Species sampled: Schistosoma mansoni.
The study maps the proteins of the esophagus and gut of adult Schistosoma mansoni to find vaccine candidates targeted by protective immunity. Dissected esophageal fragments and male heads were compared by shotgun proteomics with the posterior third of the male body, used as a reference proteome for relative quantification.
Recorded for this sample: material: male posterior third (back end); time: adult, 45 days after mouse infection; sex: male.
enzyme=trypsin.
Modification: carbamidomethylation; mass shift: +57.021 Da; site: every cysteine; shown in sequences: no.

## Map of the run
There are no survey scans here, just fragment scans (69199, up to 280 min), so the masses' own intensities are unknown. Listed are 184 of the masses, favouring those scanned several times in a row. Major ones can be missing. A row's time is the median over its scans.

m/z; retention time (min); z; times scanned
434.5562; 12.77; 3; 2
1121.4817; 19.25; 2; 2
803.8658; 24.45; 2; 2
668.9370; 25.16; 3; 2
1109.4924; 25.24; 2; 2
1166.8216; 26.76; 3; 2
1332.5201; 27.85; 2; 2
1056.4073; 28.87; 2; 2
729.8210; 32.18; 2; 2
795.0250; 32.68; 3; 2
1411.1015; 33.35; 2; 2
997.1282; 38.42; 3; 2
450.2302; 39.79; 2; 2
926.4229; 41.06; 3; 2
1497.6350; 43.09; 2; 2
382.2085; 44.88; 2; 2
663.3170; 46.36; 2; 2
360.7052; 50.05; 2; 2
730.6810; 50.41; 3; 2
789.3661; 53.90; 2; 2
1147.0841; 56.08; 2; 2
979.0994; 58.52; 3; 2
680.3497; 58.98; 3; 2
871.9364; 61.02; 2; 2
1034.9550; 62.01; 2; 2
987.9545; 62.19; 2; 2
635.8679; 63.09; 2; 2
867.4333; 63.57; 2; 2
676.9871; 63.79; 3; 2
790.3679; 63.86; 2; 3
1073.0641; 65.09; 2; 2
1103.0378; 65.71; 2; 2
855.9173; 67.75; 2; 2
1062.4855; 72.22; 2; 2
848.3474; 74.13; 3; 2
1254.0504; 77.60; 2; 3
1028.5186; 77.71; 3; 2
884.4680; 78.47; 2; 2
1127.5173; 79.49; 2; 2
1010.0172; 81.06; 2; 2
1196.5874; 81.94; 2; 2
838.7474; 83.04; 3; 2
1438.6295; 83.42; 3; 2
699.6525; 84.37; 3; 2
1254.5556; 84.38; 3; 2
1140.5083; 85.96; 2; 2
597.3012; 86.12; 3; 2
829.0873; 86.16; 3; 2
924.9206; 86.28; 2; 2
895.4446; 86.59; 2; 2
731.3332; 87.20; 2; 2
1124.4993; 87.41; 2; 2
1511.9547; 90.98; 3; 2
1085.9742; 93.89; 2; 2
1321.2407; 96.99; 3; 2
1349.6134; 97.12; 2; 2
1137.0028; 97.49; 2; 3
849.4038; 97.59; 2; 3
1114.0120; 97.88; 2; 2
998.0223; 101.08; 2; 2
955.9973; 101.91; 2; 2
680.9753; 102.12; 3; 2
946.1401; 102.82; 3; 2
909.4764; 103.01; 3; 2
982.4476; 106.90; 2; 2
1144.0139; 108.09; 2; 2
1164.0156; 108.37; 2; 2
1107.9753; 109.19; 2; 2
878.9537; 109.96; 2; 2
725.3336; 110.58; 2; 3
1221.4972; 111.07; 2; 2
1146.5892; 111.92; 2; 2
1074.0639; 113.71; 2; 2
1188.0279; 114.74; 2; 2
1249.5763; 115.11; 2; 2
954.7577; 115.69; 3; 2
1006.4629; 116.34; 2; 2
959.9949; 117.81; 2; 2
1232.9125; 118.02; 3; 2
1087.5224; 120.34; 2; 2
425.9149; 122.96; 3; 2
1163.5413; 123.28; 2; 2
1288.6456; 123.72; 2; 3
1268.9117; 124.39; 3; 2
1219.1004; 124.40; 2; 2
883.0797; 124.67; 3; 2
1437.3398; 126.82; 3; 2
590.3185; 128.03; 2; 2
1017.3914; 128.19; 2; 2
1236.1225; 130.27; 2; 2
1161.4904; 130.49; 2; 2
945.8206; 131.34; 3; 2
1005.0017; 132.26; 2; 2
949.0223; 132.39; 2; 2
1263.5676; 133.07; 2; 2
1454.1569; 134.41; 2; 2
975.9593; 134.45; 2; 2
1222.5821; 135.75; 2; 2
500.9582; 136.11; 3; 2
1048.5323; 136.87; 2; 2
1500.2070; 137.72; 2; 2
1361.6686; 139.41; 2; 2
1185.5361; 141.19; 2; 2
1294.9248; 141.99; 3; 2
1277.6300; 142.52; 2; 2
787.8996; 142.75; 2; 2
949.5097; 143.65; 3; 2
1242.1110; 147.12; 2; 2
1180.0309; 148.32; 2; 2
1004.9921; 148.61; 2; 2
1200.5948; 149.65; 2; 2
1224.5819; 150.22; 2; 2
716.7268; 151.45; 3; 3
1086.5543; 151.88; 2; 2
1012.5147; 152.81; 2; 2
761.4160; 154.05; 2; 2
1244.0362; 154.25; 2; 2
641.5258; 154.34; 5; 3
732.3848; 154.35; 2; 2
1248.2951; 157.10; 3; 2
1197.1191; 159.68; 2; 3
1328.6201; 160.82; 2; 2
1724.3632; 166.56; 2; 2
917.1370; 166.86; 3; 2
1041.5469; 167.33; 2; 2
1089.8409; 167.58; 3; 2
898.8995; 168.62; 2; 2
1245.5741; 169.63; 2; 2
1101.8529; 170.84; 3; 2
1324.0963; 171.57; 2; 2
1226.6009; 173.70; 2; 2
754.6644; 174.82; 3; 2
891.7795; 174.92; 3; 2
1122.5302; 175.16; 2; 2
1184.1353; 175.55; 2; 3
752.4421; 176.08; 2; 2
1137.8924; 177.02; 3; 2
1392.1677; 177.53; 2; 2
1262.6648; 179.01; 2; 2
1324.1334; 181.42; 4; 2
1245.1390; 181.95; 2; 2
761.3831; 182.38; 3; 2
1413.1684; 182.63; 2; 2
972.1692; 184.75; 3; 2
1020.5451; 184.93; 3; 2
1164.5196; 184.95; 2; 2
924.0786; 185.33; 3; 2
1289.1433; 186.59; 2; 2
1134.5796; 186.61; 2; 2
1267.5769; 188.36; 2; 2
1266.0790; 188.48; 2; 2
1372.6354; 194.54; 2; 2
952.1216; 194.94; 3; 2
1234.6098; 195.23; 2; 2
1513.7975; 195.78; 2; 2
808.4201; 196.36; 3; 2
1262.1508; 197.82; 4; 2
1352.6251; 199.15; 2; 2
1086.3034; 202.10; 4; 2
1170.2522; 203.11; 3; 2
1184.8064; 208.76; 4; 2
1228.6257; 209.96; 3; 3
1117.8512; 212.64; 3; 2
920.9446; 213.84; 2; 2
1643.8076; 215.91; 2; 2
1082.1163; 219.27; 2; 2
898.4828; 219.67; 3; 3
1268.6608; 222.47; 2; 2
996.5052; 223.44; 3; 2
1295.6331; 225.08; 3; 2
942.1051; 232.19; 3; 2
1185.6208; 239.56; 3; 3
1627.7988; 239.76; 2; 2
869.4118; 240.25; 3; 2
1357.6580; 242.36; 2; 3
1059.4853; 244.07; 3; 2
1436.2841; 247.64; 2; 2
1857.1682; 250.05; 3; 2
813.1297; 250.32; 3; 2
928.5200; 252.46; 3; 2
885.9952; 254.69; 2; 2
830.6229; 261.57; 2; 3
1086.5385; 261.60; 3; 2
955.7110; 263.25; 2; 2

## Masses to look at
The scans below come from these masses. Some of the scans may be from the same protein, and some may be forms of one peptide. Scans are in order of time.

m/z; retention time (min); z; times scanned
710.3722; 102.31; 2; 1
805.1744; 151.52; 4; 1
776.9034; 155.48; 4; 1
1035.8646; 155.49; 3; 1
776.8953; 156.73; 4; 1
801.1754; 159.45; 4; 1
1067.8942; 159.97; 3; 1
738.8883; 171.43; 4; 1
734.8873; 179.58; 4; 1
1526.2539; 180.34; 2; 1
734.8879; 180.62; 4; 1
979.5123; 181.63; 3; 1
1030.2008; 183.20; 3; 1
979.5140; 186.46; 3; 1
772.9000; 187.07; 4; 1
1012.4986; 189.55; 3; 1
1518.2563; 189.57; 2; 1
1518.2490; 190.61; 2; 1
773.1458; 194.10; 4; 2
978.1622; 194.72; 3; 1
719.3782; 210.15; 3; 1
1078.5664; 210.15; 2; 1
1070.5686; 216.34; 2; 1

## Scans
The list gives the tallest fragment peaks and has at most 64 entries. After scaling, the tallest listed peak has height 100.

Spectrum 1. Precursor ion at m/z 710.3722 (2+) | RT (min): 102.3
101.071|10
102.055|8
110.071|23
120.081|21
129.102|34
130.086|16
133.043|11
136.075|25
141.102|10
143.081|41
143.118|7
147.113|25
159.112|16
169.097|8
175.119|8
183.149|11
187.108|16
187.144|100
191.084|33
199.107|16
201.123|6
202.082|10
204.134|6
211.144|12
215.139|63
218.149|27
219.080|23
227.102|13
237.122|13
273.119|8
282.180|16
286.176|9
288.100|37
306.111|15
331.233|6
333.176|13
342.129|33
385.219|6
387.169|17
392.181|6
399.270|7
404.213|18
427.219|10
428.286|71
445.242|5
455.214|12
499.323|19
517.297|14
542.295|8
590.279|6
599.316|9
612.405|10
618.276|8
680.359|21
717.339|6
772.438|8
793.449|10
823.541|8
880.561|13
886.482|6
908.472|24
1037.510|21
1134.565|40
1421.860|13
Peptide call: TLAPEDIYLAGEK
P(correct): 99%
From: Fimbrin, putative (A0A3Q0KEJ8)
Peaks accounted for:
| m/z | ion |
|---|---|
| 147.113 | y1 |
| 333.176 | y3 |
| 404.213 | y4 |
| 517.297 | y5 |
| 680.359 | y6 |
| 793.449 | y7 |
| 908.472 | y8 |
| 1037.510 | y9 |
| 1134.565 | y10 |
| 215.139 | b2 |
| 286.176 | b3 |
| 129.102 | y1-18 |
| 130.086 | y1-17 |
| 187.144 | a2 |
| 282.180 | LAP internal |
| 342.129 | PED internal |
| 392.181 | DIY internal |
| 455.214 | PEDI internal |
| 618.276 | PEDIY internal |
| 102.055 | Imm-E |
| 136.075 | Imm-Y |

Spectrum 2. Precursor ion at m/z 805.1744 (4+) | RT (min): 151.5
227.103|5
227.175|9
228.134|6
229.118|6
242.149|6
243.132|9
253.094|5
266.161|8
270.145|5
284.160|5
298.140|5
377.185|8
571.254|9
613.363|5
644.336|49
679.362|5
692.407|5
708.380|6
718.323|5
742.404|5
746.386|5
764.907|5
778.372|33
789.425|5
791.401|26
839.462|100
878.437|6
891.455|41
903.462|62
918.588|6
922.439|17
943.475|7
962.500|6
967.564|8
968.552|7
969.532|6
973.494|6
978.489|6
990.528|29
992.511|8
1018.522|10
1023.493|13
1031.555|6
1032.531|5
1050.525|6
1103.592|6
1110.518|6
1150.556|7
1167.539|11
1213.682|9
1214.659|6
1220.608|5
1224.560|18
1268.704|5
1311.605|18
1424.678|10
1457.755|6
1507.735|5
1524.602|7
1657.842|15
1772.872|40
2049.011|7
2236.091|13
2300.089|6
Peptide call: HKELIALLHDGETAEDLSTLKPEELLM(+15.99)R
P(correct): 90%
From: Fimbrin, putative (A0A3Q0KEJ8)
Peaks accounted for:
| m/z | ion |
|---|---|
| 903.462 | y7 |
| 1031.555 | y8 |
| 2300.089 | y20 |
| 1150.556 | y20^2 |
| 266.161 | b2 |
| 692.407 | b6 |
| 918.588 | b8 |
| 1457.755 | b13 |
| 764.907 | b14^2 |
| 1657.842 | b15 |
| 1772.872 | b16 |
| 943.475 | b17^2 |
| 613.363 | y5-64 |
| 742.404 | y6-64 |
| 839.462 | y7-64 |
| 2236.091 | y20-64 |
| 878.437 | b16-17^2 |
| 978.489 | b18-17^2 |

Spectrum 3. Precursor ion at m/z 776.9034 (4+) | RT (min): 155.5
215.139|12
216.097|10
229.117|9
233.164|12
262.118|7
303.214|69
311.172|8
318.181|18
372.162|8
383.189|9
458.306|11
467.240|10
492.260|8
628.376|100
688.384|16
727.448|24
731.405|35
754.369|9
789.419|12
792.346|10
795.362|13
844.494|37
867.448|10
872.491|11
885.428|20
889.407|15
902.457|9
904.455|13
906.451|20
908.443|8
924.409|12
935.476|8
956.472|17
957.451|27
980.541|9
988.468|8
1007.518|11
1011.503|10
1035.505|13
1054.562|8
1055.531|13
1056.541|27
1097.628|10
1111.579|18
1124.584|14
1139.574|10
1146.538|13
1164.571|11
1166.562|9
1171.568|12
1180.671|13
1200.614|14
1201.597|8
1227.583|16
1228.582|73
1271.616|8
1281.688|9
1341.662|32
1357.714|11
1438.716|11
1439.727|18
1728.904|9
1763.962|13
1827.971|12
Peptide call: ITNFNSDLADSVVYAHLM(+15.99)EQIVPIDKR
P(correct): 90%
From: Fimbrin, putative (A0A3Q0KEJ8)
Peaks accounted for:
| m/z | ion |
|---|---|
| 303.214 | y2 |
| 628.376 | y5 |
| 727.448 | y6 |
| 1097.628 | y9 |
| 1728.904 | y14 |
| 1827.971 | y15 |
| 215.139 | b2 |
| 792.346 | b7 |
| 1180.671 | y10-64 |
| 1056.541 | y18-17^2 |
| 311.172 | b3-18 |
| 372.162 | YAH internal |

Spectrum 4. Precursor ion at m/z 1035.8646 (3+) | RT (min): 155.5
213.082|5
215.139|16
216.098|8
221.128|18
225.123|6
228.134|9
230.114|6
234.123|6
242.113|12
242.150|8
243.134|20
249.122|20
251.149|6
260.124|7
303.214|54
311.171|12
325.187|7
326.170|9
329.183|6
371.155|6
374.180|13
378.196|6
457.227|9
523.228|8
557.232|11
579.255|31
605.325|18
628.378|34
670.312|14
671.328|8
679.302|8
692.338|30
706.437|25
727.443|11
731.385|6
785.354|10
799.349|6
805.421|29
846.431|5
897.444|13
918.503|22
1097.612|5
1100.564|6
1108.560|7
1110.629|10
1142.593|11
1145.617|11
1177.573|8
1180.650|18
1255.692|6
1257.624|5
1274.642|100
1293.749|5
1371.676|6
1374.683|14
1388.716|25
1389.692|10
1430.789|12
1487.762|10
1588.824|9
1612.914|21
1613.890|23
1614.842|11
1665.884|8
Peptide call: ITNFNSDLADSVVYAHLM(+15.99)EQIVPIDKR isolated at M+1
P(correct): 90%
From: Fimbrin, putative (A0A3Q0KEJ8)
Peaks accounted for:
| m/z | ion |
|---|---|
| 303.214 | y2 |
| 628.378 | y5 |
| 727.443 | y6 |
| 1097.612 | y9 |
| 1100.564 | y19^2 |
| 1388.716 | y24^2 |
| 215.139 | b2 |
| 329.183 | b3 |
| 1293.749 | y11-64 |
| 1487.762 | y26-17^2 |
| 311.171 | b3-18 |

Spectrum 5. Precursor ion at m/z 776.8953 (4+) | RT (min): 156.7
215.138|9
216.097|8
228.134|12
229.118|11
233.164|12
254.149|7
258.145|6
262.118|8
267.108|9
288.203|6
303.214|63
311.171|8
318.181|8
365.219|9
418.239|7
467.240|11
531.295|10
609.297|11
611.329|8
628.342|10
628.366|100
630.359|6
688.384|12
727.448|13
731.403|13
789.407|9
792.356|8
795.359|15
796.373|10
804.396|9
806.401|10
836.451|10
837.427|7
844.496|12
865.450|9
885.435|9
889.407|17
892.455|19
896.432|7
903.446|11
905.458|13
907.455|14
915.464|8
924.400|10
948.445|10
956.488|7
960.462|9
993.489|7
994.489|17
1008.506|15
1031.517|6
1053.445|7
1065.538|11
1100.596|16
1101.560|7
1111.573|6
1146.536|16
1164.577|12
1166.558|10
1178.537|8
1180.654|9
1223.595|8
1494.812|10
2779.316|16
The same precursor as scan 3. The peaks in common include scan 3's b2, b7, y2 and y6.
Peptide call: ITNFNSDLADSVVYAHLM(+15.99)EQIVPIDKR
P(correct): 90%
From: Fimbrin, putative (A0A3Q0KEJ8)
Peaks accounted for:
| m/z | ion |
|---|---|
| 303.214 | y2 |
| 418.239 | y3 |
| 727.448 | y6 |
| 1494.812 | y12 |
| 1100.596 | y19^2 |
| 215.138 | b2 |
| 792.356 | b7 |
| 1178.537 | b11 |
| 311.171 | b3-18 |

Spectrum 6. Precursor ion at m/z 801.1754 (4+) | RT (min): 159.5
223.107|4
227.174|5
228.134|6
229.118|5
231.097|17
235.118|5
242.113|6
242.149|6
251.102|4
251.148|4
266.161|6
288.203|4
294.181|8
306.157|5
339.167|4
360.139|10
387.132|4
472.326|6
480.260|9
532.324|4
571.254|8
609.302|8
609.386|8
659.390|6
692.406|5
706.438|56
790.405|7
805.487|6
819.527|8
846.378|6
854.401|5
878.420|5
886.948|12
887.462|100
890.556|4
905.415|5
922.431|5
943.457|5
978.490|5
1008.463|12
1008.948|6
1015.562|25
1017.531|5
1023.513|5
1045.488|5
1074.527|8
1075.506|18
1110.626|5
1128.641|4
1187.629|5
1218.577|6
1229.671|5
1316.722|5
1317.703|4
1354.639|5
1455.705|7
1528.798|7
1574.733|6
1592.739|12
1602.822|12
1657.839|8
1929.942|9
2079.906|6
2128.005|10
Relative to scan 2, the neutral mass is about 16.00 Da lighter. The peaks in common include that scan's b2, b6 and b15. Shifted by that mass: scan 2's y7 to 887.462, y8 to 1015.562.
Peptide call: HKELIALLHDGETAEDLSTLKPEELLMR
P(correct): 99%
From: Fimbrin, putative (A0A3Q0KEJ8)
Peaks accounted for:
| m/z | ion |
|---|---|
| 306.157 | y2 |
| 532.324 | y4 |
| 790.405 | y6 |
| 887.462 | y7 |
| 1015.562 | y8 |
| 1128.641 | y9 |
| 1229.671 | y10 |
| 1316.722 | y11 |
| 266.161 | b2 |
| 692.406 | b6 |
| 805.487 | b7 |
| 1528.798 | b14 |
| 1657.839 | b15 |
| 886.948 | b16^2 |
| 1110.626 | y9-18 |
| 878.420 | b16-17^2 |
| 978.490 | b18-17^2 |

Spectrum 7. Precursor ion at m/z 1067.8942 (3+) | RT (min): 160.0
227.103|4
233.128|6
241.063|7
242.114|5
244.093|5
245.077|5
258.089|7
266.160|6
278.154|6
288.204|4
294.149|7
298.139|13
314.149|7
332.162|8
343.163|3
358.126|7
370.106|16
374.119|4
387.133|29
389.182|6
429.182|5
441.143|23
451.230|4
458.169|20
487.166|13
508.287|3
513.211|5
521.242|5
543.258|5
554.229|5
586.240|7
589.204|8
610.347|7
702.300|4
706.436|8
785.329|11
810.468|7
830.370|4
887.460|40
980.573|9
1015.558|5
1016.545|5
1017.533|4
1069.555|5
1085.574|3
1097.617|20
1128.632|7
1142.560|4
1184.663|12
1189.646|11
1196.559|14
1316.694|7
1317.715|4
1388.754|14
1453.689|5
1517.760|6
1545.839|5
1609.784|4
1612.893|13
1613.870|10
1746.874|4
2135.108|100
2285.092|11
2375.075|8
Same neutral mass as scan 6, at another charge. Recurring here: scan 6's b2, y7, y8 and y9.
Peptide call: HKELIALLHDGETAEDLSTLKPEELLMR
P(correct): 60%
Close rivals: anything else - 40%
From: Fimbrin, putative (A0A3Q0KEJ8), if the peptide is right
Peaks accounted for:
| m/z | ion |
|---|---|
| 887.460 | y7 |
| 1015.558 | y8 |
| 1128.632 | y9 |
| 1142.560 | y20^2 |
| 266.160 | b2 |
| 508.287 | b4 |

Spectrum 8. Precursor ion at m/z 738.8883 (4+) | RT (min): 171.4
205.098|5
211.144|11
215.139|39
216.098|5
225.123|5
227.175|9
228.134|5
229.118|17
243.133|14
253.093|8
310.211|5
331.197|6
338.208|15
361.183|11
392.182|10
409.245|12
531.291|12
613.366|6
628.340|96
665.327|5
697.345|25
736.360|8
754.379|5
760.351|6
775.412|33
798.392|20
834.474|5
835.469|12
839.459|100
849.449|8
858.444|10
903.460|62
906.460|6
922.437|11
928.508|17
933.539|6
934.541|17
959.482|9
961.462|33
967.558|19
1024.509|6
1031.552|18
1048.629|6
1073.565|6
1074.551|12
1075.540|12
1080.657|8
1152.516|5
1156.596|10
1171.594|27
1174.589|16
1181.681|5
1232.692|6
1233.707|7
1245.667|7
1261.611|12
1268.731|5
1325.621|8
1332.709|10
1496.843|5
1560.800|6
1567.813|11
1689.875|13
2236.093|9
Peptide call: ELIALLHDGETAEDLSTLKPEELLM(+15.99)R
P(correct): 90%
From: Fimbrin, putative (A0A3Q0KEJ8)
Peaks accounted for:
| m/z | ion |
|---|---|
| 903.460 | y7 |
| 1031.552 | y8 |
| 1245.667 | y10 |
| 1332.709 | y11 |
| 1560.800 | y13 |
| 1689.875 | y14 |
| 1024.509 | y18^2 |
| 243.133 | b2 |
| 754.379 | b14^2 |
| 531.291 | y4-17 |
| 613.366 | y5-64 |
| 839.459 | y7-64 |
| 967.558 | y8-64 |
| 1181.681 | y10-64 |
| 2236.093 | y20-64 |
| 225.123 | b2-18 |
| 338.208 | b3-18 |
| 409.245 | b4-18 |
| 1073.565 | b10-18 |
| 1174.589 | b11-18 |
| 215.139 | a2 |
Apparently also in the isolation window: DLYANTVLSGGTTM(+15.99)FPGIADR, charge 3, m/z 739.03; its peaks: b2 229.118, y3 361.183, b3 392.182, y6 628.340, y7 775.412, y8 922.437

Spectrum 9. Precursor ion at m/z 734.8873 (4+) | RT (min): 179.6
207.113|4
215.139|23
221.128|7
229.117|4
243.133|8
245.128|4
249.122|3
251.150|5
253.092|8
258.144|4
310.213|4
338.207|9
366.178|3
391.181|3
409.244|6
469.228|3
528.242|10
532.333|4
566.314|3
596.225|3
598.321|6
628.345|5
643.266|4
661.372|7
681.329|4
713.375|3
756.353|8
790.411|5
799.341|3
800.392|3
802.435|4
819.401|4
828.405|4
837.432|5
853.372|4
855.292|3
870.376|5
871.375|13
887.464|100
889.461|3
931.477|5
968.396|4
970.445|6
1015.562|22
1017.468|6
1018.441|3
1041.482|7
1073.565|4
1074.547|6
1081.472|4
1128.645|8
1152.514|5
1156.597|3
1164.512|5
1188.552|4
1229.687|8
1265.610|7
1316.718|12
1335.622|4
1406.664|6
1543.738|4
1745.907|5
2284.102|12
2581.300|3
Relative to scan 8, this peptide measures about 16.00 Da lighter. Shared peaks include scan 8's b2. Moved by the same mass: that scan's y7 to 887.464, y8 to 1015.562, y10 to 1229.687, y11 to 1316.718.
Peptide call: ELIALLHDGETAEDLSTLKPEELLMR
P(correct): 90%
From: Fimbrin, putative (A0A3Q0KEJ8)
Peaks accounted for:
| m/z | ion |
|---|---|
| 532.333 | y4 |
| 661.372 | y5 |
| 790.411 | y6 |
| 887.464 | y7 |
| 1015.562 | y8 |
| 1128.645 | y9 |
| 1229.687 | y10 |
| 1316.718 | y11 |
| 837.432 | y14^2 |
| 2284.102 | y20 |
| 2581.300 | y23 |
| 243.133 | b2 |
| 338.207 | b3-18 |
| 409.244 | b4-18 |
| 1073.565 | b10-18 |
| 215.139 | a2 |
| 229.117 | DL internal |
| 251.150 | LH internal |
| 253.092 | HD internal |
| 366.178 | LHD internal |
| 469.228 | PEEL internal |

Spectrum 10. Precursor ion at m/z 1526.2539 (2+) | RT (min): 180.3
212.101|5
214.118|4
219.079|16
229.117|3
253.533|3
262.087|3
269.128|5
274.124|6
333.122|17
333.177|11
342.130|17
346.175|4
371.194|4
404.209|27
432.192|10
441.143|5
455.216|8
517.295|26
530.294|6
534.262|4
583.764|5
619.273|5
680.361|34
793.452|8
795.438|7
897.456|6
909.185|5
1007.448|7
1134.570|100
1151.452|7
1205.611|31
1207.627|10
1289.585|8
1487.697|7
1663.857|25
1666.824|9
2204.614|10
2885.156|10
Relative to scan 1, this peptide measures about 1631.76 Da heavier. The peaks in common include that scan's y3, y4, y5, y6, y7 and y10.
Peptide call: AM(+15.99)NVLNNNETLGTPFTLAPEDIYLAGEK
P(correct): 90%
From: Fimbrin, putative (A0A3Q0KEJ8)
Peaks accounted for:
| m/z | ion |
|---|---|
| 333.177 | y3 |
| 404.209 | y4 |
| 517.295 | y5 |
| 680.361 | y6 |
| 793.452 | y7 |
| 1134.570 | y10 |
| 1205.611 | y11 |
| 1663.857 | y15 |
| 219.079 | b2 |
| 333.122 | b3 |
| 432.192 | b4 |
| 214.118 | NV internal |
| 229.117 | DI internal |
| 262.087 | M(+15.99)N internal |
| 342.130 | PED internal |
| 346.175 | TPF internal |
| 371.194 | LAGE internal |
| 455.216 | PEDI internal |
| 530.294 | PFTLA internal |

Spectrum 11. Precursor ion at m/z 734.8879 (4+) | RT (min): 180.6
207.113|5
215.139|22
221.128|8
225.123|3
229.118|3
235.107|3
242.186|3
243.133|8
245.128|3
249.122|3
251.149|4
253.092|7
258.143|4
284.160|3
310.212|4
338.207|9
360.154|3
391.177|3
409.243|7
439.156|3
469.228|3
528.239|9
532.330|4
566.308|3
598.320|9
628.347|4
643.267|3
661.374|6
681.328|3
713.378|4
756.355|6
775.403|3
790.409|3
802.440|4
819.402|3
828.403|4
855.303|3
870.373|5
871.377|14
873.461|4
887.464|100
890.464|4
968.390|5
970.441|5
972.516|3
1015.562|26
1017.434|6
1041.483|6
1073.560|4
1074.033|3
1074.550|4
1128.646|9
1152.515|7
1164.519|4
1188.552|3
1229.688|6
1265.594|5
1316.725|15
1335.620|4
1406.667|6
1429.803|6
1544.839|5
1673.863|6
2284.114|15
Same precursor as scan 9. Recurring here: that scan's y5, y6, y7, y8, y9, y10, y11 and y20.
Peptide call: ELIALLHDGETAEDLSTLKPEELLMR
P(correct): 99%
From: Fimbrin, putative (A0A3Q0KEJ8)
Peaks accounted for:
| m/z | ion |
|---|---|
| 532.330 | y4 |
| 661.374 | y5 |
| 790.409 | y6 |
| 887.464 | y7 |
| 1015.562 | y8 |
| 1128.646 | y9 |
| 1229.688 | y10 |
| 1316.725 | y11 |
| 1429.803 | y12 |
| 1544.839 | y13 |
| 1673.863 | y14 |
| 1074.033 | y19^2 |
| 2284.114 | y20 |
| 243.133 | b2 |
| 225.123 | b2-18 |
| 338.207 | b3-18 |
| 409.243 | b4-18 |
| 1073.560 | b10-18 |
| 215.139 | a2 |
| 229.118 | DL internal |
| 242.186 | LK internal |
| 251.149 | LH internal |
| 253.092 | HD internal |
| 439.156 | HDGE internal |
| 469.228 | PEEL internal |

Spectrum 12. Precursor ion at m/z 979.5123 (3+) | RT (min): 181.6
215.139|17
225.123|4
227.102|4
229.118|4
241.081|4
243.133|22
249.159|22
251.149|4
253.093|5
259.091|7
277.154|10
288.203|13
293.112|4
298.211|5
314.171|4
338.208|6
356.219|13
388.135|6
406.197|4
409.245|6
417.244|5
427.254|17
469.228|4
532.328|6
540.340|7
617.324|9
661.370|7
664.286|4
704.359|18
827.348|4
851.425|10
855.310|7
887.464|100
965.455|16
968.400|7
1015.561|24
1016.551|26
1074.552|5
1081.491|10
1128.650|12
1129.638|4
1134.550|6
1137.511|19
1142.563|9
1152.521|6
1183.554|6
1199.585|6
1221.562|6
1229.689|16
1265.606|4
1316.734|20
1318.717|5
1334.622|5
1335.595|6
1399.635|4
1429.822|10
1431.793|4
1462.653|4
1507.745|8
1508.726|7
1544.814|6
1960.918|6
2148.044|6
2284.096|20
The same neutral mass as scan 9, in a different charge state, but 2 min later. The peaks in common include that scan's y4, y5, y7, y8, y9, y10, y11 and y20.
Peptide call: ELIALLHDGETAEDLSTLKPEELLMR
P(correct): 99%
From: Fimbrin, putative (A0A3Q0KEJ8)
Peaks accounted for:
| m/z | ion |
|---|---|
| 532.328 | y4 |
| 661.370 | y5 |
| 887.464 | y7 |
| 1015.561 | y8 |
| 1128.650 | y9 |
| 1229.689 | y10 |
| 1316.734 | y11 |
| 1429.822 | y12 |
| 1544.814 | y13 |
| 2284.096 | y20 |
| 1142.563 | y20^2 |
| 243.133 | b2 |
| 356.219 | b3 |
| 427.254 | b4 |
| 540.340 | b5 |
| 1507.745 | b14 |
| 225.123 | b2-18 |
| 338.208 | b3-18 |
| 409.245 | b4-18 |
| 1016.551 | b19-18^2 |
| 215.139 | a2 |
| 227.102 | PE internal |
| 229.118 | DL internal |
| 241.081 | EE-18 internal |
| 251.149 | LH internal |
| 253.093 | HD internal |
| 259.091 | EE internal |
| 298.211 | LIA internal |
| 469.228 | PEEL internal |
Apparently also in the isolation window: YLEEEYIKDLLQNM(+15.99)GDNFSAEEIR, charge 3, m/z 979.12; its peaks: b2 277.154, y2 288.203, b3 406.197, y3 417.244, y5 617.324, b5 664.286, y6 704.359, b6 827.348, y7 851.425, y10 1137.511, b9 1183.554

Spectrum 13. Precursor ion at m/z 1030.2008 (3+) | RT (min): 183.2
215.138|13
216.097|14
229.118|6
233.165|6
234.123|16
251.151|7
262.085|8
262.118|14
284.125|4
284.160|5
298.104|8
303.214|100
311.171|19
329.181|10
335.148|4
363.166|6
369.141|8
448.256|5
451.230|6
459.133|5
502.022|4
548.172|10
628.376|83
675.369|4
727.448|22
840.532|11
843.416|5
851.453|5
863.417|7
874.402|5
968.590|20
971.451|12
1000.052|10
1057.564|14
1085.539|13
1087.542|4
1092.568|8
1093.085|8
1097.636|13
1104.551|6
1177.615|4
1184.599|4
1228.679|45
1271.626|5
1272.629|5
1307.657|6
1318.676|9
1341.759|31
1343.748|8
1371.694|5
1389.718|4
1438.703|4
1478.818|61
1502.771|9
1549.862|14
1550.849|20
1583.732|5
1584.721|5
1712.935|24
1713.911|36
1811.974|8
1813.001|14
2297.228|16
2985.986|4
Compared with scan 5, this peptide measures about 15.97 Da lighter. The peaks in common include that scan's b2, y2 and y6. Shifted by that mass: scan 5's y12 to 1478.818.
Peptide call: ITNFNSDLADSVVYAHLMEQIVPIDKR
P(correct): 99%
From: Fimbrin, putative (A0A3Q0KEJ8)
Peaks accounted for:
| m/z | ion |
|---|---|
| 303.214 | y2 |
| 628.376 | y5 |
| 727.448 | y6 |
| 840.532 | y7 |
| 968.590 | y8 |
| 1097.636 | y9 |
| 1228.679 | y10 |
| 1341.759 | y11 |
| 1478.818 | y12 |
| 1549.862 | y13 |
| 1712.935 | y14 |
| 1811.974 | y15 |
| 1092.568 | y19^2 |
| 2297.228 | y20 |
| 215.138 | b2 |
| 329.181 | b3 |
| 874.402 | b16^2 |
| 1371.694 | y24-18^2 |
| 311.171 | b3-18 |
| 216.097 | TN internal |
| 229.118 | DL internal |
| 234.123 | NF-28 internal |
| 251.151 | HL internal |
| 262.118 | NF internal |
| 363.166 | TNF internal |

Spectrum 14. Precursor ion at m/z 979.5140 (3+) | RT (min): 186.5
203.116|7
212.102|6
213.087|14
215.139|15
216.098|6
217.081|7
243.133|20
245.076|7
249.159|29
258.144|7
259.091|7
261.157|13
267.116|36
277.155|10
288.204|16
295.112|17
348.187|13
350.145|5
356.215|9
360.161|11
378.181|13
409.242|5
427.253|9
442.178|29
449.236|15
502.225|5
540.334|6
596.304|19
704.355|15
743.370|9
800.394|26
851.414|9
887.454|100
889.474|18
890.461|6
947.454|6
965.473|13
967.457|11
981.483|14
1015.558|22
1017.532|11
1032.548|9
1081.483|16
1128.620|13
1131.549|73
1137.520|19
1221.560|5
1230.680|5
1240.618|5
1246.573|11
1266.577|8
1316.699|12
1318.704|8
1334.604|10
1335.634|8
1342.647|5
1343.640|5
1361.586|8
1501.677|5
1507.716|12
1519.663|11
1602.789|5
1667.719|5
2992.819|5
Same neutral mass as scan 9, at another charge, but 7 min later. Shared peaks include scan 9's b2, y7, y8, y9 and y11.
Peptide call: ELIALLHDGETAEDLSTLKPEELLMR
P(correct): 90%
From: Fimbrin, putative (A0A3Q0KEJ8)
Peaks accounted for:
| m/z | ion |
|---|---|
| 887.454 | y7 |
| 1015.558 | y8 |
| 1128.620 | y9 |
| 1316.699 | y11 |
| 243.133 | b2 |
| 356.215 | b3 |
| 427.253 | b4 |
| 540.334 | b5 |
| 1507.716 | b14 |
| 409.242 | b4-18 |
| 1602.789 | b15-18 |
| 215.139 | a2 |

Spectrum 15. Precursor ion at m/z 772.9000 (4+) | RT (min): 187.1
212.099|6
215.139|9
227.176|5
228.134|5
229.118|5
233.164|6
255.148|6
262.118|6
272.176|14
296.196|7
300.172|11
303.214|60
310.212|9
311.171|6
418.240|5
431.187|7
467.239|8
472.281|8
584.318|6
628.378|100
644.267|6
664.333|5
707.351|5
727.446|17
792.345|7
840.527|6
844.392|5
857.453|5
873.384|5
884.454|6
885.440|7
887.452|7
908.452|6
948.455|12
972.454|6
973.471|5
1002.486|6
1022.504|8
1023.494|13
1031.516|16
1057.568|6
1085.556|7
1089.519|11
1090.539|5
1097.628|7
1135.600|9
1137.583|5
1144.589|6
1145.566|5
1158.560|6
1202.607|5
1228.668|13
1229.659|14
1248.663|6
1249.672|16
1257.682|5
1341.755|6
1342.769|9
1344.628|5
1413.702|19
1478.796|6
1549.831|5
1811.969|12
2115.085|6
Same neutral mass as scan 13, in a different charge state, but 4 min later. Shared peaks include that scan's y6, y7, y9, y10, y11, y12, y13 and y15.
Peptide call: ITNFNSDLADSVVYAHLMEQIVPIDKR
P(correct): 99%
From: Fimbrin, putative (A0A3Q0KEJ8)
Peaks accounted for:
| m/z | ion |
|---|---|
| 303.214 | y2 |
| 418.240 | y3 |
| 628.378 | y5 |
| 727.446 | y6 |
| 840.527 | y7 |
| 1097.628 | y9 |
| 1228.668 | y10 |
| 1341.755 | y11 |
| 1478.796 | y12 |
| 1549.831 | y13 |
| 1811.969 | y15 |
| 215.139 | b2 |
| 792.345 | b7 |
| 311.171 | b3-18 |
| 229.118 | DL internal |
| 262.118 | NF internal |
| 310.212 | IVP internal |
| 1342.769 | y11 M+1 |

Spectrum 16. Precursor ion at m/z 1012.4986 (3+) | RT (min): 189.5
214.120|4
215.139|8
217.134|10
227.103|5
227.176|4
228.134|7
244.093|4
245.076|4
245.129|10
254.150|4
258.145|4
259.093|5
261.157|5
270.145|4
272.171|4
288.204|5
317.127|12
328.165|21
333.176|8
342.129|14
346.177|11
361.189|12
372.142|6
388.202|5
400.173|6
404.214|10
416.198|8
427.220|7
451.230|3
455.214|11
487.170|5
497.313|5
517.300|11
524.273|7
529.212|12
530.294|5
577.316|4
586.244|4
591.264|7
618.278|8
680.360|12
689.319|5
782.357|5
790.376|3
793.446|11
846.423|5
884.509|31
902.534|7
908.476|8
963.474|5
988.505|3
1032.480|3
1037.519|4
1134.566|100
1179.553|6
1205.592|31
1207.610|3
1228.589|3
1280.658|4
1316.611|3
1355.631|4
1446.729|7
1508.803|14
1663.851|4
Against scan 10, this peptide measures about 16.02 Da lighter. The peaks in common include that scan's y3, y4, y5, y6, y7, y10, y11 and y15.
Peptide call: AMNVLNNNETLGTPFTLAPEDIYLAGEK
P(correct): 90%
From: Fimbrin, putative (A0A3Q0KEJ8)
Peaks accounted for:
| m/z | ion |
|---|---|
| 333.176 | y3 |
| 404.214 | y4 |
| 517.300 | y5 |
| 680.360 | y6 |
| 793.446 | y7 |
| 908.476 | y8 |
| 1037.519 | y9 |
| 1134.566 | y10 |
| 1205.592 | y11 |
| 1663.851 | y15 |
| 317.127 | b3 |
| 416.198 | b4 |
| 258.145 | y2-18 |
| 1355.631 | b13-17 |
| 388.202 | a4 |
| 328.165 | TPF-18 internal |
| 342.129 | PED internal |
| 346.177 | TPF internal |
| 455.214 | PEDI internal |
| 530.294 | PFTLA internal |
| 618.278 | PEDIY internal |

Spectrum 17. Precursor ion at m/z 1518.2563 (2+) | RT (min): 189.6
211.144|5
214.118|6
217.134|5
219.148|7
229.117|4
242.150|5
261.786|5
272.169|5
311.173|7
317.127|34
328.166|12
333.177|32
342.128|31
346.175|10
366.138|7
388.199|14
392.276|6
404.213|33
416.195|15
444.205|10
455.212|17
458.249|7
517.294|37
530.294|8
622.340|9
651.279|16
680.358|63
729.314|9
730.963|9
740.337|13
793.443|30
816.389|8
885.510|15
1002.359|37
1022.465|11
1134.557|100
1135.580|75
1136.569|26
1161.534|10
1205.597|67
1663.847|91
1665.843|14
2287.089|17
Same neutral mass as scan 16, in a different charge state and at about the same time. The peaks in common include scan 16's y3, y4, y5, y6, y7, y10, y11 and y15.
Peptide call: AMNVLNNNETLGTPFTLAPEDIYLAGEK
P(correct): 90%
From: Fimbrin, putative (A0A3Q0KEJ8)
Peaks accounted for:
| m/z | ion |
|---|---|
| 333.177 | y3 |
| 404.213 | y4 |
| 517.294 | y5 |
| 680.358 | y6 |
| 793.443 | y7 |
| 1134.557 | y10 |
| 1205.597 | y11 |
| 1663.847 | y15 |
| 317.127 | b3 |
| 416.195 | b4 |
| 740.337 | b7-17 |
| 388.199 | a4 |
| 214.118 | NV internal |
| 229.117 | DI internal |
| 242.150 | LAG internal |
| 328.166 | TPF-18 internal |
| 342.128 | PED internal |
| 346.175 | TPF internal |
| 455.212 | PEDI internal |
| 530.294 | PFTLA internal |

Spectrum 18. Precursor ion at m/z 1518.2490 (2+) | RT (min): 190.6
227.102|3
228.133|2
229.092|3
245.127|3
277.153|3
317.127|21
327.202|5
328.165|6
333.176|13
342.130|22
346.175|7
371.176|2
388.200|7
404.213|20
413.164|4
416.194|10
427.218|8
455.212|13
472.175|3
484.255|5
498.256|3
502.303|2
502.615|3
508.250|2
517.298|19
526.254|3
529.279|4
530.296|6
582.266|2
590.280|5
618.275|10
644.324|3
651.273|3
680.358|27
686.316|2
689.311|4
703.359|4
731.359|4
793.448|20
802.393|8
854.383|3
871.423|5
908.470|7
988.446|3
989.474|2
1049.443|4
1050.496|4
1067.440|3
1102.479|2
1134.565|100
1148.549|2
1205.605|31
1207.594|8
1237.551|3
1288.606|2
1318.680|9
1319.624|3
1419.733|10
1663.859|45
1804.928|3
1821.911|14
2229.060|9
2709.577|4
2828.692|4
Same neutral mass as scan 16, at another charge. The peaks in common include that scan's y4, y5, y6, y7, y8, y10, y11 and y15.
Peptide call: AMNVLNNNETLGTPFTLAPEDIYLAGEK
P(correct): 99%
From: Fimbrin, putative (A0A3Q0KEJ8)
Peaks accounted for:
| m/z | ion |
|---|---|
| 333.176 | y3 |
| 404.213 | y4 |
| 517.298 | y5 |
| 680.358 | y6 |
| 793.448 | y7 |
| 908.470 | y8 |
| 1134.565 | y10 |
| 1205.605 | y11 |
| 1318.680 | y12 |
| 1419.733 | y13 |
| 1663.859 | y15 |
| 1821.911 | y17 |
| 317.127 | b3 |
| 416.194 | b4 |
| 529.279 | b5 |
| 854.383 | b8-17 |
| 388.200 | a4 |
| 227.102 | PE internal |
| 228.133 | LN internal |
| 229.092 | NN internal |
| 245.127 | PF internal |
| 277.153 | IY internal |
| 327.202 | NVL internal |
| 328.165 | TPF-18 internal |
| 342.130 | PED internal |
| 346.175 | TPF internal |
| 413.164 | APED internal |
| 455.212 | PEDI internal |
| 472.175 | NNNE internal |
| 530.296 | PFTLA internal |
| 618.275 | PEDIY internal |
| 731.359 | PEDIYL internal |

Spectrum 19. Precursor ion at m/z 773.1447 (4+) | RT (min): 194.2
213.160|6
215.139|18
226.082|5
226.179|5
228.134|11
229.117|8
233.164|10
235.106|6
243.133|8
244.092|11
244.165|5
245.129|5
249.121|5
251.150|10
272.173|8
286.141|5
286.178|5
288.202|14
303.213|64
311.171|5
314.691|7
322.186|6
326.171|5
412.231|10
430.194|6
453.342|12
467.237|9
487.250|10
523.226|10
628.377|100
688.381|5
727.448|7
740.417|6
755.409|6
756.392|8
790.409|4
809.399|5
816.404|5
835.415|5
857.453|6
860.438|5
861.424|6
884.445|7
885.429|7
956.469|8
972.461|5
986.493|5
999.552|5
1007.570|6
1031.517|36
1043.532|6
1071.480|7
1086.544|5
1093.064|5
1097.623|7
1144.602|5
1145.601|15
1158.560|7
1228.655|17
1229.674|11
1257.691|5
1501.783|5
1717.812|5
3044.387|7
Peptide call: ITNFN(+0.98)SDLADSVVYAHLMEQIVPIDKR
P(correct): 40%
Close rivals: ITNFNSDLADSVVYAHLMEQIVPIDKR isolated at M+1 - 10%; ITNFNSDLADSVVYAHLMEQ(+0.98)IVPIDKR - 5%; ITN(+0.98)FNSDLADSVVYAHLMEQIVPIDKR - 5%; anything else - 40%
From: Fimbrin, putative (A0A3Q0KEJ8), if the peptide is right
Peaks accounted for (top candidate):
| m/z | ion |
|---|---|
| 303.213 | y2 |
| 628.377 | y5 |
| 314.691 | y5^2 |
| 727.448 | y6 |
| 1097.623 | y9 |
| 1228.655 | y10 |
| 999.552 | y17^2 |
| 215.139 | b2 |
| 311.171 | b3-18 |
| 286.178 | SVV internal |
| 322.186 | AHL internal |
| 326.171 | PID internal |

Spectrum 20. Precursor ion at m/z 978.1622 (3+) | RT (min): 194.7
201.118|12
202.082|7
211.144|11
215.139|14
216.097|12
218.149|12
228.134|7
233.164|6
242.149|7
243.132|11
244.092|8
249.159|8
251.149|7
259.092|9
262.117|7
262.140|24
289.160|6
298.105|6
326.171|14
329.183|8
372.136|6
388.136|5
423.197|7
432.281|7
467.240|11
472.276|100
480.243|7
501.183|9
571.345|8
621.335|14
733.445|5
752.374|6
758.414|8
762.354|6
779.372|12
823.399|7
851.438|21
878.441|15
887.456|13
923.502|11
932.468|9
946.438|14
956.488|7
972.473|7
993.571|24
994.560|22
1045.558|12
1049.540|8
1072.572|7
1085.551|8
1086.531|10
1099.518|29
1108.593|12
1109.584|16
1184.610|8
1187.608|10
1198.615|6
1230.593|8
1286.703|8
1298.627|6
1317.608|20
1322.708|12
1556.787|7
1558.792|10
Against scan 15, this peptide measures about 156.11 Da lighter. The peaks in common include that scan's b2. Moved by the same mass: that scan's y3 to 262.140 (y2 here), y5 to 472.276 (y4 here), y6 to 571.345 (y5 here), y10 to 1072.572 (y9 here), y12 to 1322.708 (y11 here).
Peptide call: ITNFNSDLADSVVYAHLMEQIVPIDK
P(correct): 90%
From: Fimbrin, putative (A0A3Q0KEJ8)
Peaks accounted for:
| m/z | ion |
|---|---|
| 262.140 | y2 |
| 472.276 | y4 |
| 571.345 | y5 |
| 1072.572 | y9 |
| 1322.708 | y11 |
| 215.139 | b2 |
| 329.183 | b3 |
| 326.171 | PID internal |

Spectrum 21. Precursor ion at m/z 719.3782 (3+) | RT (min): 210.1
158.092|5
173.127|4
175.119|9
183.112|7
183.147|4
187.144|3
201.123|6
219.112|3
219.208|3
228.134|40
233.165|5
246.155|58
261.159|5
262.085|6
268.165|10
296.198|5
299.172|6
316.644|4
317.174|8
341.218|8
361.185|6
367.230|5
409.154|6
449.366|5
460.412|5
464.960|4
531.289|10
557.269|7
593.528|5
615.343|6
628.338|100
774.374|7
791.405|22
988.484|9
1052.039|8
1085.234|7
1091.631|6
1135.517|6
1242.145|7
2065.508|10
Peptide call: LNLAFLATLFNM(+15.99)YPGLDAR
P(correct): 90%
From: Fimbrin, putative (A0A3Q0KEJ8)
Peaks accounted for:
| m/z | ion |
|---|---|
| 175.119 | y1 |
| 246.155 | y2 |
| 361.185 | y3 |
| 531.289 | y5 |
| 628.338 | y6 |
| 791.405 | y7 |
| 228.134 | b2 |
| 341.218 | b3 |
| 158.092 | y1-17 |
| 774.374 | y7-17 |
| 988.484 | y9-64 |
| 219.112 | AF internal |
| 233.165 | FL-28 internal |
| 261.159 | FL internal |
| 262.085 | NM(+15.99) internal |
| 268.165 | PGL internal |
| 299.172 | NLA internal |
| 409.154 | FNM(+15.99) internal |

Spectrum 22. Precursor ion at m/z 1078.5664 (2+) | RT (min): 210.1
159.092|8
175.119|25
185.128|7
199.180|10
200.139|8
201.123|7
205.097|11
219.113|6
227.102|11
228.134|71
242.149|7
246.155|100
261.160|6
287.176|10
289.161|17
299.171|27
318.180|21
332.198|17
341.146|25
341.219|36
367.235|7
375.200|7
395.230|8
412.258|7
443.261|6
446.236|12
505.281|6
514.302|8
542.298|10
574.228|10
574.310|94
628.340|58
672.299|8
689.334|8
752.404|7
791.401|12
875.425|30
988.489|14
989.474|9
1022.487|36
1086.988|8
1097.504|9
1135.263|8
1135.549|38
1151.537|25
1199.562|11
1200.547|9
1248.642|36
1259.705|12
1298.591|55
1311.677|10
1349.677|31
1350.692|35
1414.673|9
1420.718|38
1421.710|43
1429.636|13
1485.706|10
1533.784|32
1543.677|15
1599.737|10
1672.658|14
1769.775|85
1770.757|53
The same neutral mass as scan 21, at another charge and at about the same time. Recurring here: that scan's b2, b3, y1, y2, y6 and y7.
Peptide call: LNLAFLATLFNM(+15.99)YPGLDAR
P(correct): 90%
From: Fimbrin, putative (A0A3Q0KEJ8)
Peaks accounted for:
| m/z | ion |
|---|---|
| 175.119 | y1 |
| 246.155 | y2 |
| 628.340 | y6 |
| 791.401 | y7 |
| 1199.562 | y10 |
| 228.134 | b2 |
| 341.219 | b3 |
| 412.258 | b4 |
| 988.489 | y9-64 |
| 1135.549 | y10-64 |
| 1248.642 | y11-64 |
| 1349.677 | y12-64 |
| 1420.718 | y13-64 |
| 395.230 | b4-17 |
| 542.298 | b5-17 |
| 200.139 | a2 |
| 299.171 | NLA internal |
| 332.198 | LAF internal |
| 375.200 | LFN internal |
| 446.236 | NLAF internal |
| 1350.692 | y12-64 M+1 |
| 1421.710 | y13-64 M+1 |
Apparently also in the isolation window: FGIAPENMFEFWDWVGGR, charge 2, m/z 1079.50; its peaks: b2 205.097, y3 289.161, b3 318.180, y5 574.310, y6 689.334, y8 1022.487, y10 1298.591, y11 1429.636, y12 1543.677, y14 1769.775, b14 1770.757

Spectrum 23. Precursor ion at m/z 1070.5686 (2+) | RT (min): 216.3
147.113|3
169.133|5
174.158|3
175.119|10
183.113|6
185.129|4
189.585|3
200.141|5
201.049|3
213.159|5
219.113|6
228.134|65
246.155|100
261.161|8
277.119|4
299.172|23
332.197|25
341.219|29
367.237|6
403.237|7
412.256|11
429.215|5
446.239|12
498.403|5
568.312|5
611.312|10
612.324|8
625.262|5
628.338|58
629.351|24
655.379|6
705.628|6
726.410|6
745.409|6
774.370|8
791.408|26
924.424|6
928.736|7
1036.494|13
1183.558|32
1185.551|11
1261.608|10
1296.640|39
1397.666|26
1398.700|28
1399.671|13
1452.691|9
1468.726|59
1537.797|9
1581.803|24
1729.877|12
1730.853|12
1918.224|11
Compared with scan 21, the neutral mass is about 15.99 Da lighter. Recurring here: that scan's b2, b3, y1, y2, y6 and y7.
Peptide call: LNLAFLATLFNMYPGLDAR
P(correct): 99%
From: Fimbrin, putative (A0A3Q0KEJ8)
Peaks accounted for:
| m/z | ion |
|---|---|
| 175.119 | y1 |
| 246.155 | y2 |
| 628.338 | y6 |
| 791.408 | y7 |
| 1036.494 | y9 |
| 1183.558 | y10 |
| 1296.640 | y11 |
| 1468.726 | y13 |
| 1581.803 | y14 |
| 228.134 | b2 |
| 341.219 | b3 |
| 412.256 | b4 |
| 611.312 | y6-17 |
| 774.370 | y7-17 |
| 655.379 | b6-17 |
| 200.141 | a2 |
| 185.129 | LA internal |
| 219.113 | AF internal |
| 261.161 | FL internal |
| 299.172 | NLA internal |
| 332.197 | LAF internal |
| 403.237 | AFLA internal |
| 446.239 | NLAF internal |

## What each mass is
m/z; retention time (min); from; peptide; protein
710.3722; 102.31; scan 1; TLAPEDIYLAGEK; Fimbrin, putative (A0A3Q0KEJ8)
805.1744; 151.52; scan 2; HKELIALLHDGETAEDLSTLKPEELLM(+15.99)R; Fimbrin, putative (A0A3Q0KEJ8)
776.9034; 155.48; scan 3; ITNFNSDLADSVVYAHLM(+15.99)EQIVPIDKR; Fimbrin, putative (A0A3Q0KEJ8)
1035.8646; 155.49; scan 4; ITNFNSDLADSVVYAHLM(+15.99)EQIVPIDKR isolated at M+1; Fimbrin, putative (A0A3Q0KEJ8)
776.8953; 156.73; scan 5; ITNFNSDLADSVVYAHLM(+15.99)EQIVPIDKR; Fimbrin, putative (A0A3Q0KEJ8)
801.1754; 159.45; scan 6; HKELIALLHDGETAEDLSTLKPEELLMR; Fimbrin, putative (A0A3Q0KEJ8)
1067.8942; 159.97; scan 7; HKELIALLHDGETAEDLSTLKPEELLMR (uncertain); Fimbrin, putative (A0A3Q0KEJ8), if the peptide is right
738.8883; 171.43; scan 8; ELIALLHDGETAEDLSTLKPEELLM(+15.99)R; Fimbrin, putative (A0A3Q0KEJ8)
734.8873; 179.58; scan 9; ELIALLHDGETAEDLSTLKPEELLMR; Fimbrin, putative (A0A3Q0KEJ8)
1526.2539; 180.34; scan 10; AM(+15.99)NVLNNNETLGTPFTLAPEDIYLAGEK; Fimbrin, putative (A0A3Q0KEJ8)
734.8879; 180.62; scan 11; ELIALLHDGETAEDLSTLKPEELLMR; Fimbrin, putative (A0A3Q0KEJ8)
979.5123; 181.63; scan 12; ELIALLHDGETAEDLSTLKPEELLMR; Fimbrin, putative (A0A3Q0KEJ8)
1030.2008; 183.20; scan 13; ITNFNSDLADSVVYAHLMEQIVPIDKR; Fimbrin, putative (A0A3Q0KEJ8)
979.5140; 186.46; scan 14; ELIALLHDGETAEDLSTLKPEELLMR; Fimbrin, putative (A0A3Q0KEJ8)
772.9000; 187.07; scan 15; ITNFNSDLADSVVYAHLMEQIVPIDKR; Fimbrin, putative (A0A3Q0KEJ8)
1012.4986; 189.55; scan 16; AMNVLNNNETLGTPFTLAPEDIYLAGEK; Fimbrin, putative (A0A3Q0KEJ8)
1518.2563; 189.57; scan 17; AMNVLNNNETLGTPFTLAPEDIYLAGEK; Fimbrin, putative (A0A3Q0KEJ8)
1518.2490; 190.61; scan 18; AMNVLNNNETLGTPFTLAPEDIYLAGEK; Fimbrin, putative (A0A3Q0KEJ8)
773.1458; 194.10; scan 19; ITNFN(+0.98)SDLADSVVYAHLMEQIVPIDKR (only a guess); Fimbrin, putative (A0A3Q0KEJ8), if the peptide is right
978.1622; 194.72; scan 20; ITNFNSDLADSVVYAHLMEQIVPIDK; Fimbrin, putative (A0A3Q0KEJ8)
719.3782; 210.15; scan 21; LNLAFLATLFNM(+15.99)YPGLDAR; Fimbrin, putative (A0A3Q0KEJ8)
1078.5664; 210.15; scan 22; LNLAFLATLFNM(+15.99)YPGLDAR; Fimbrin, putative (A0A3Q0KEJ8)
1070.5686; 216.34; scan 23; LNLAFLATLFNMYPGLDAR; Fimbrin, putative (A0A3Q0KEJ8)

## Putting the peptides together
- Scans 1, 2, 3, 4, 5, 6, 8, 9, 10, 11, 12, 13, 14, 15, 16, 17, 18, 20, 21, 22 and 23: 7 peptides of Fimbrin, putative (A0A3Q0KEJ8). These scans cover residues 240-267, 282-308, 327-354 and 362-380 of its 651 residues. Scans 7 and 19 may belong here too.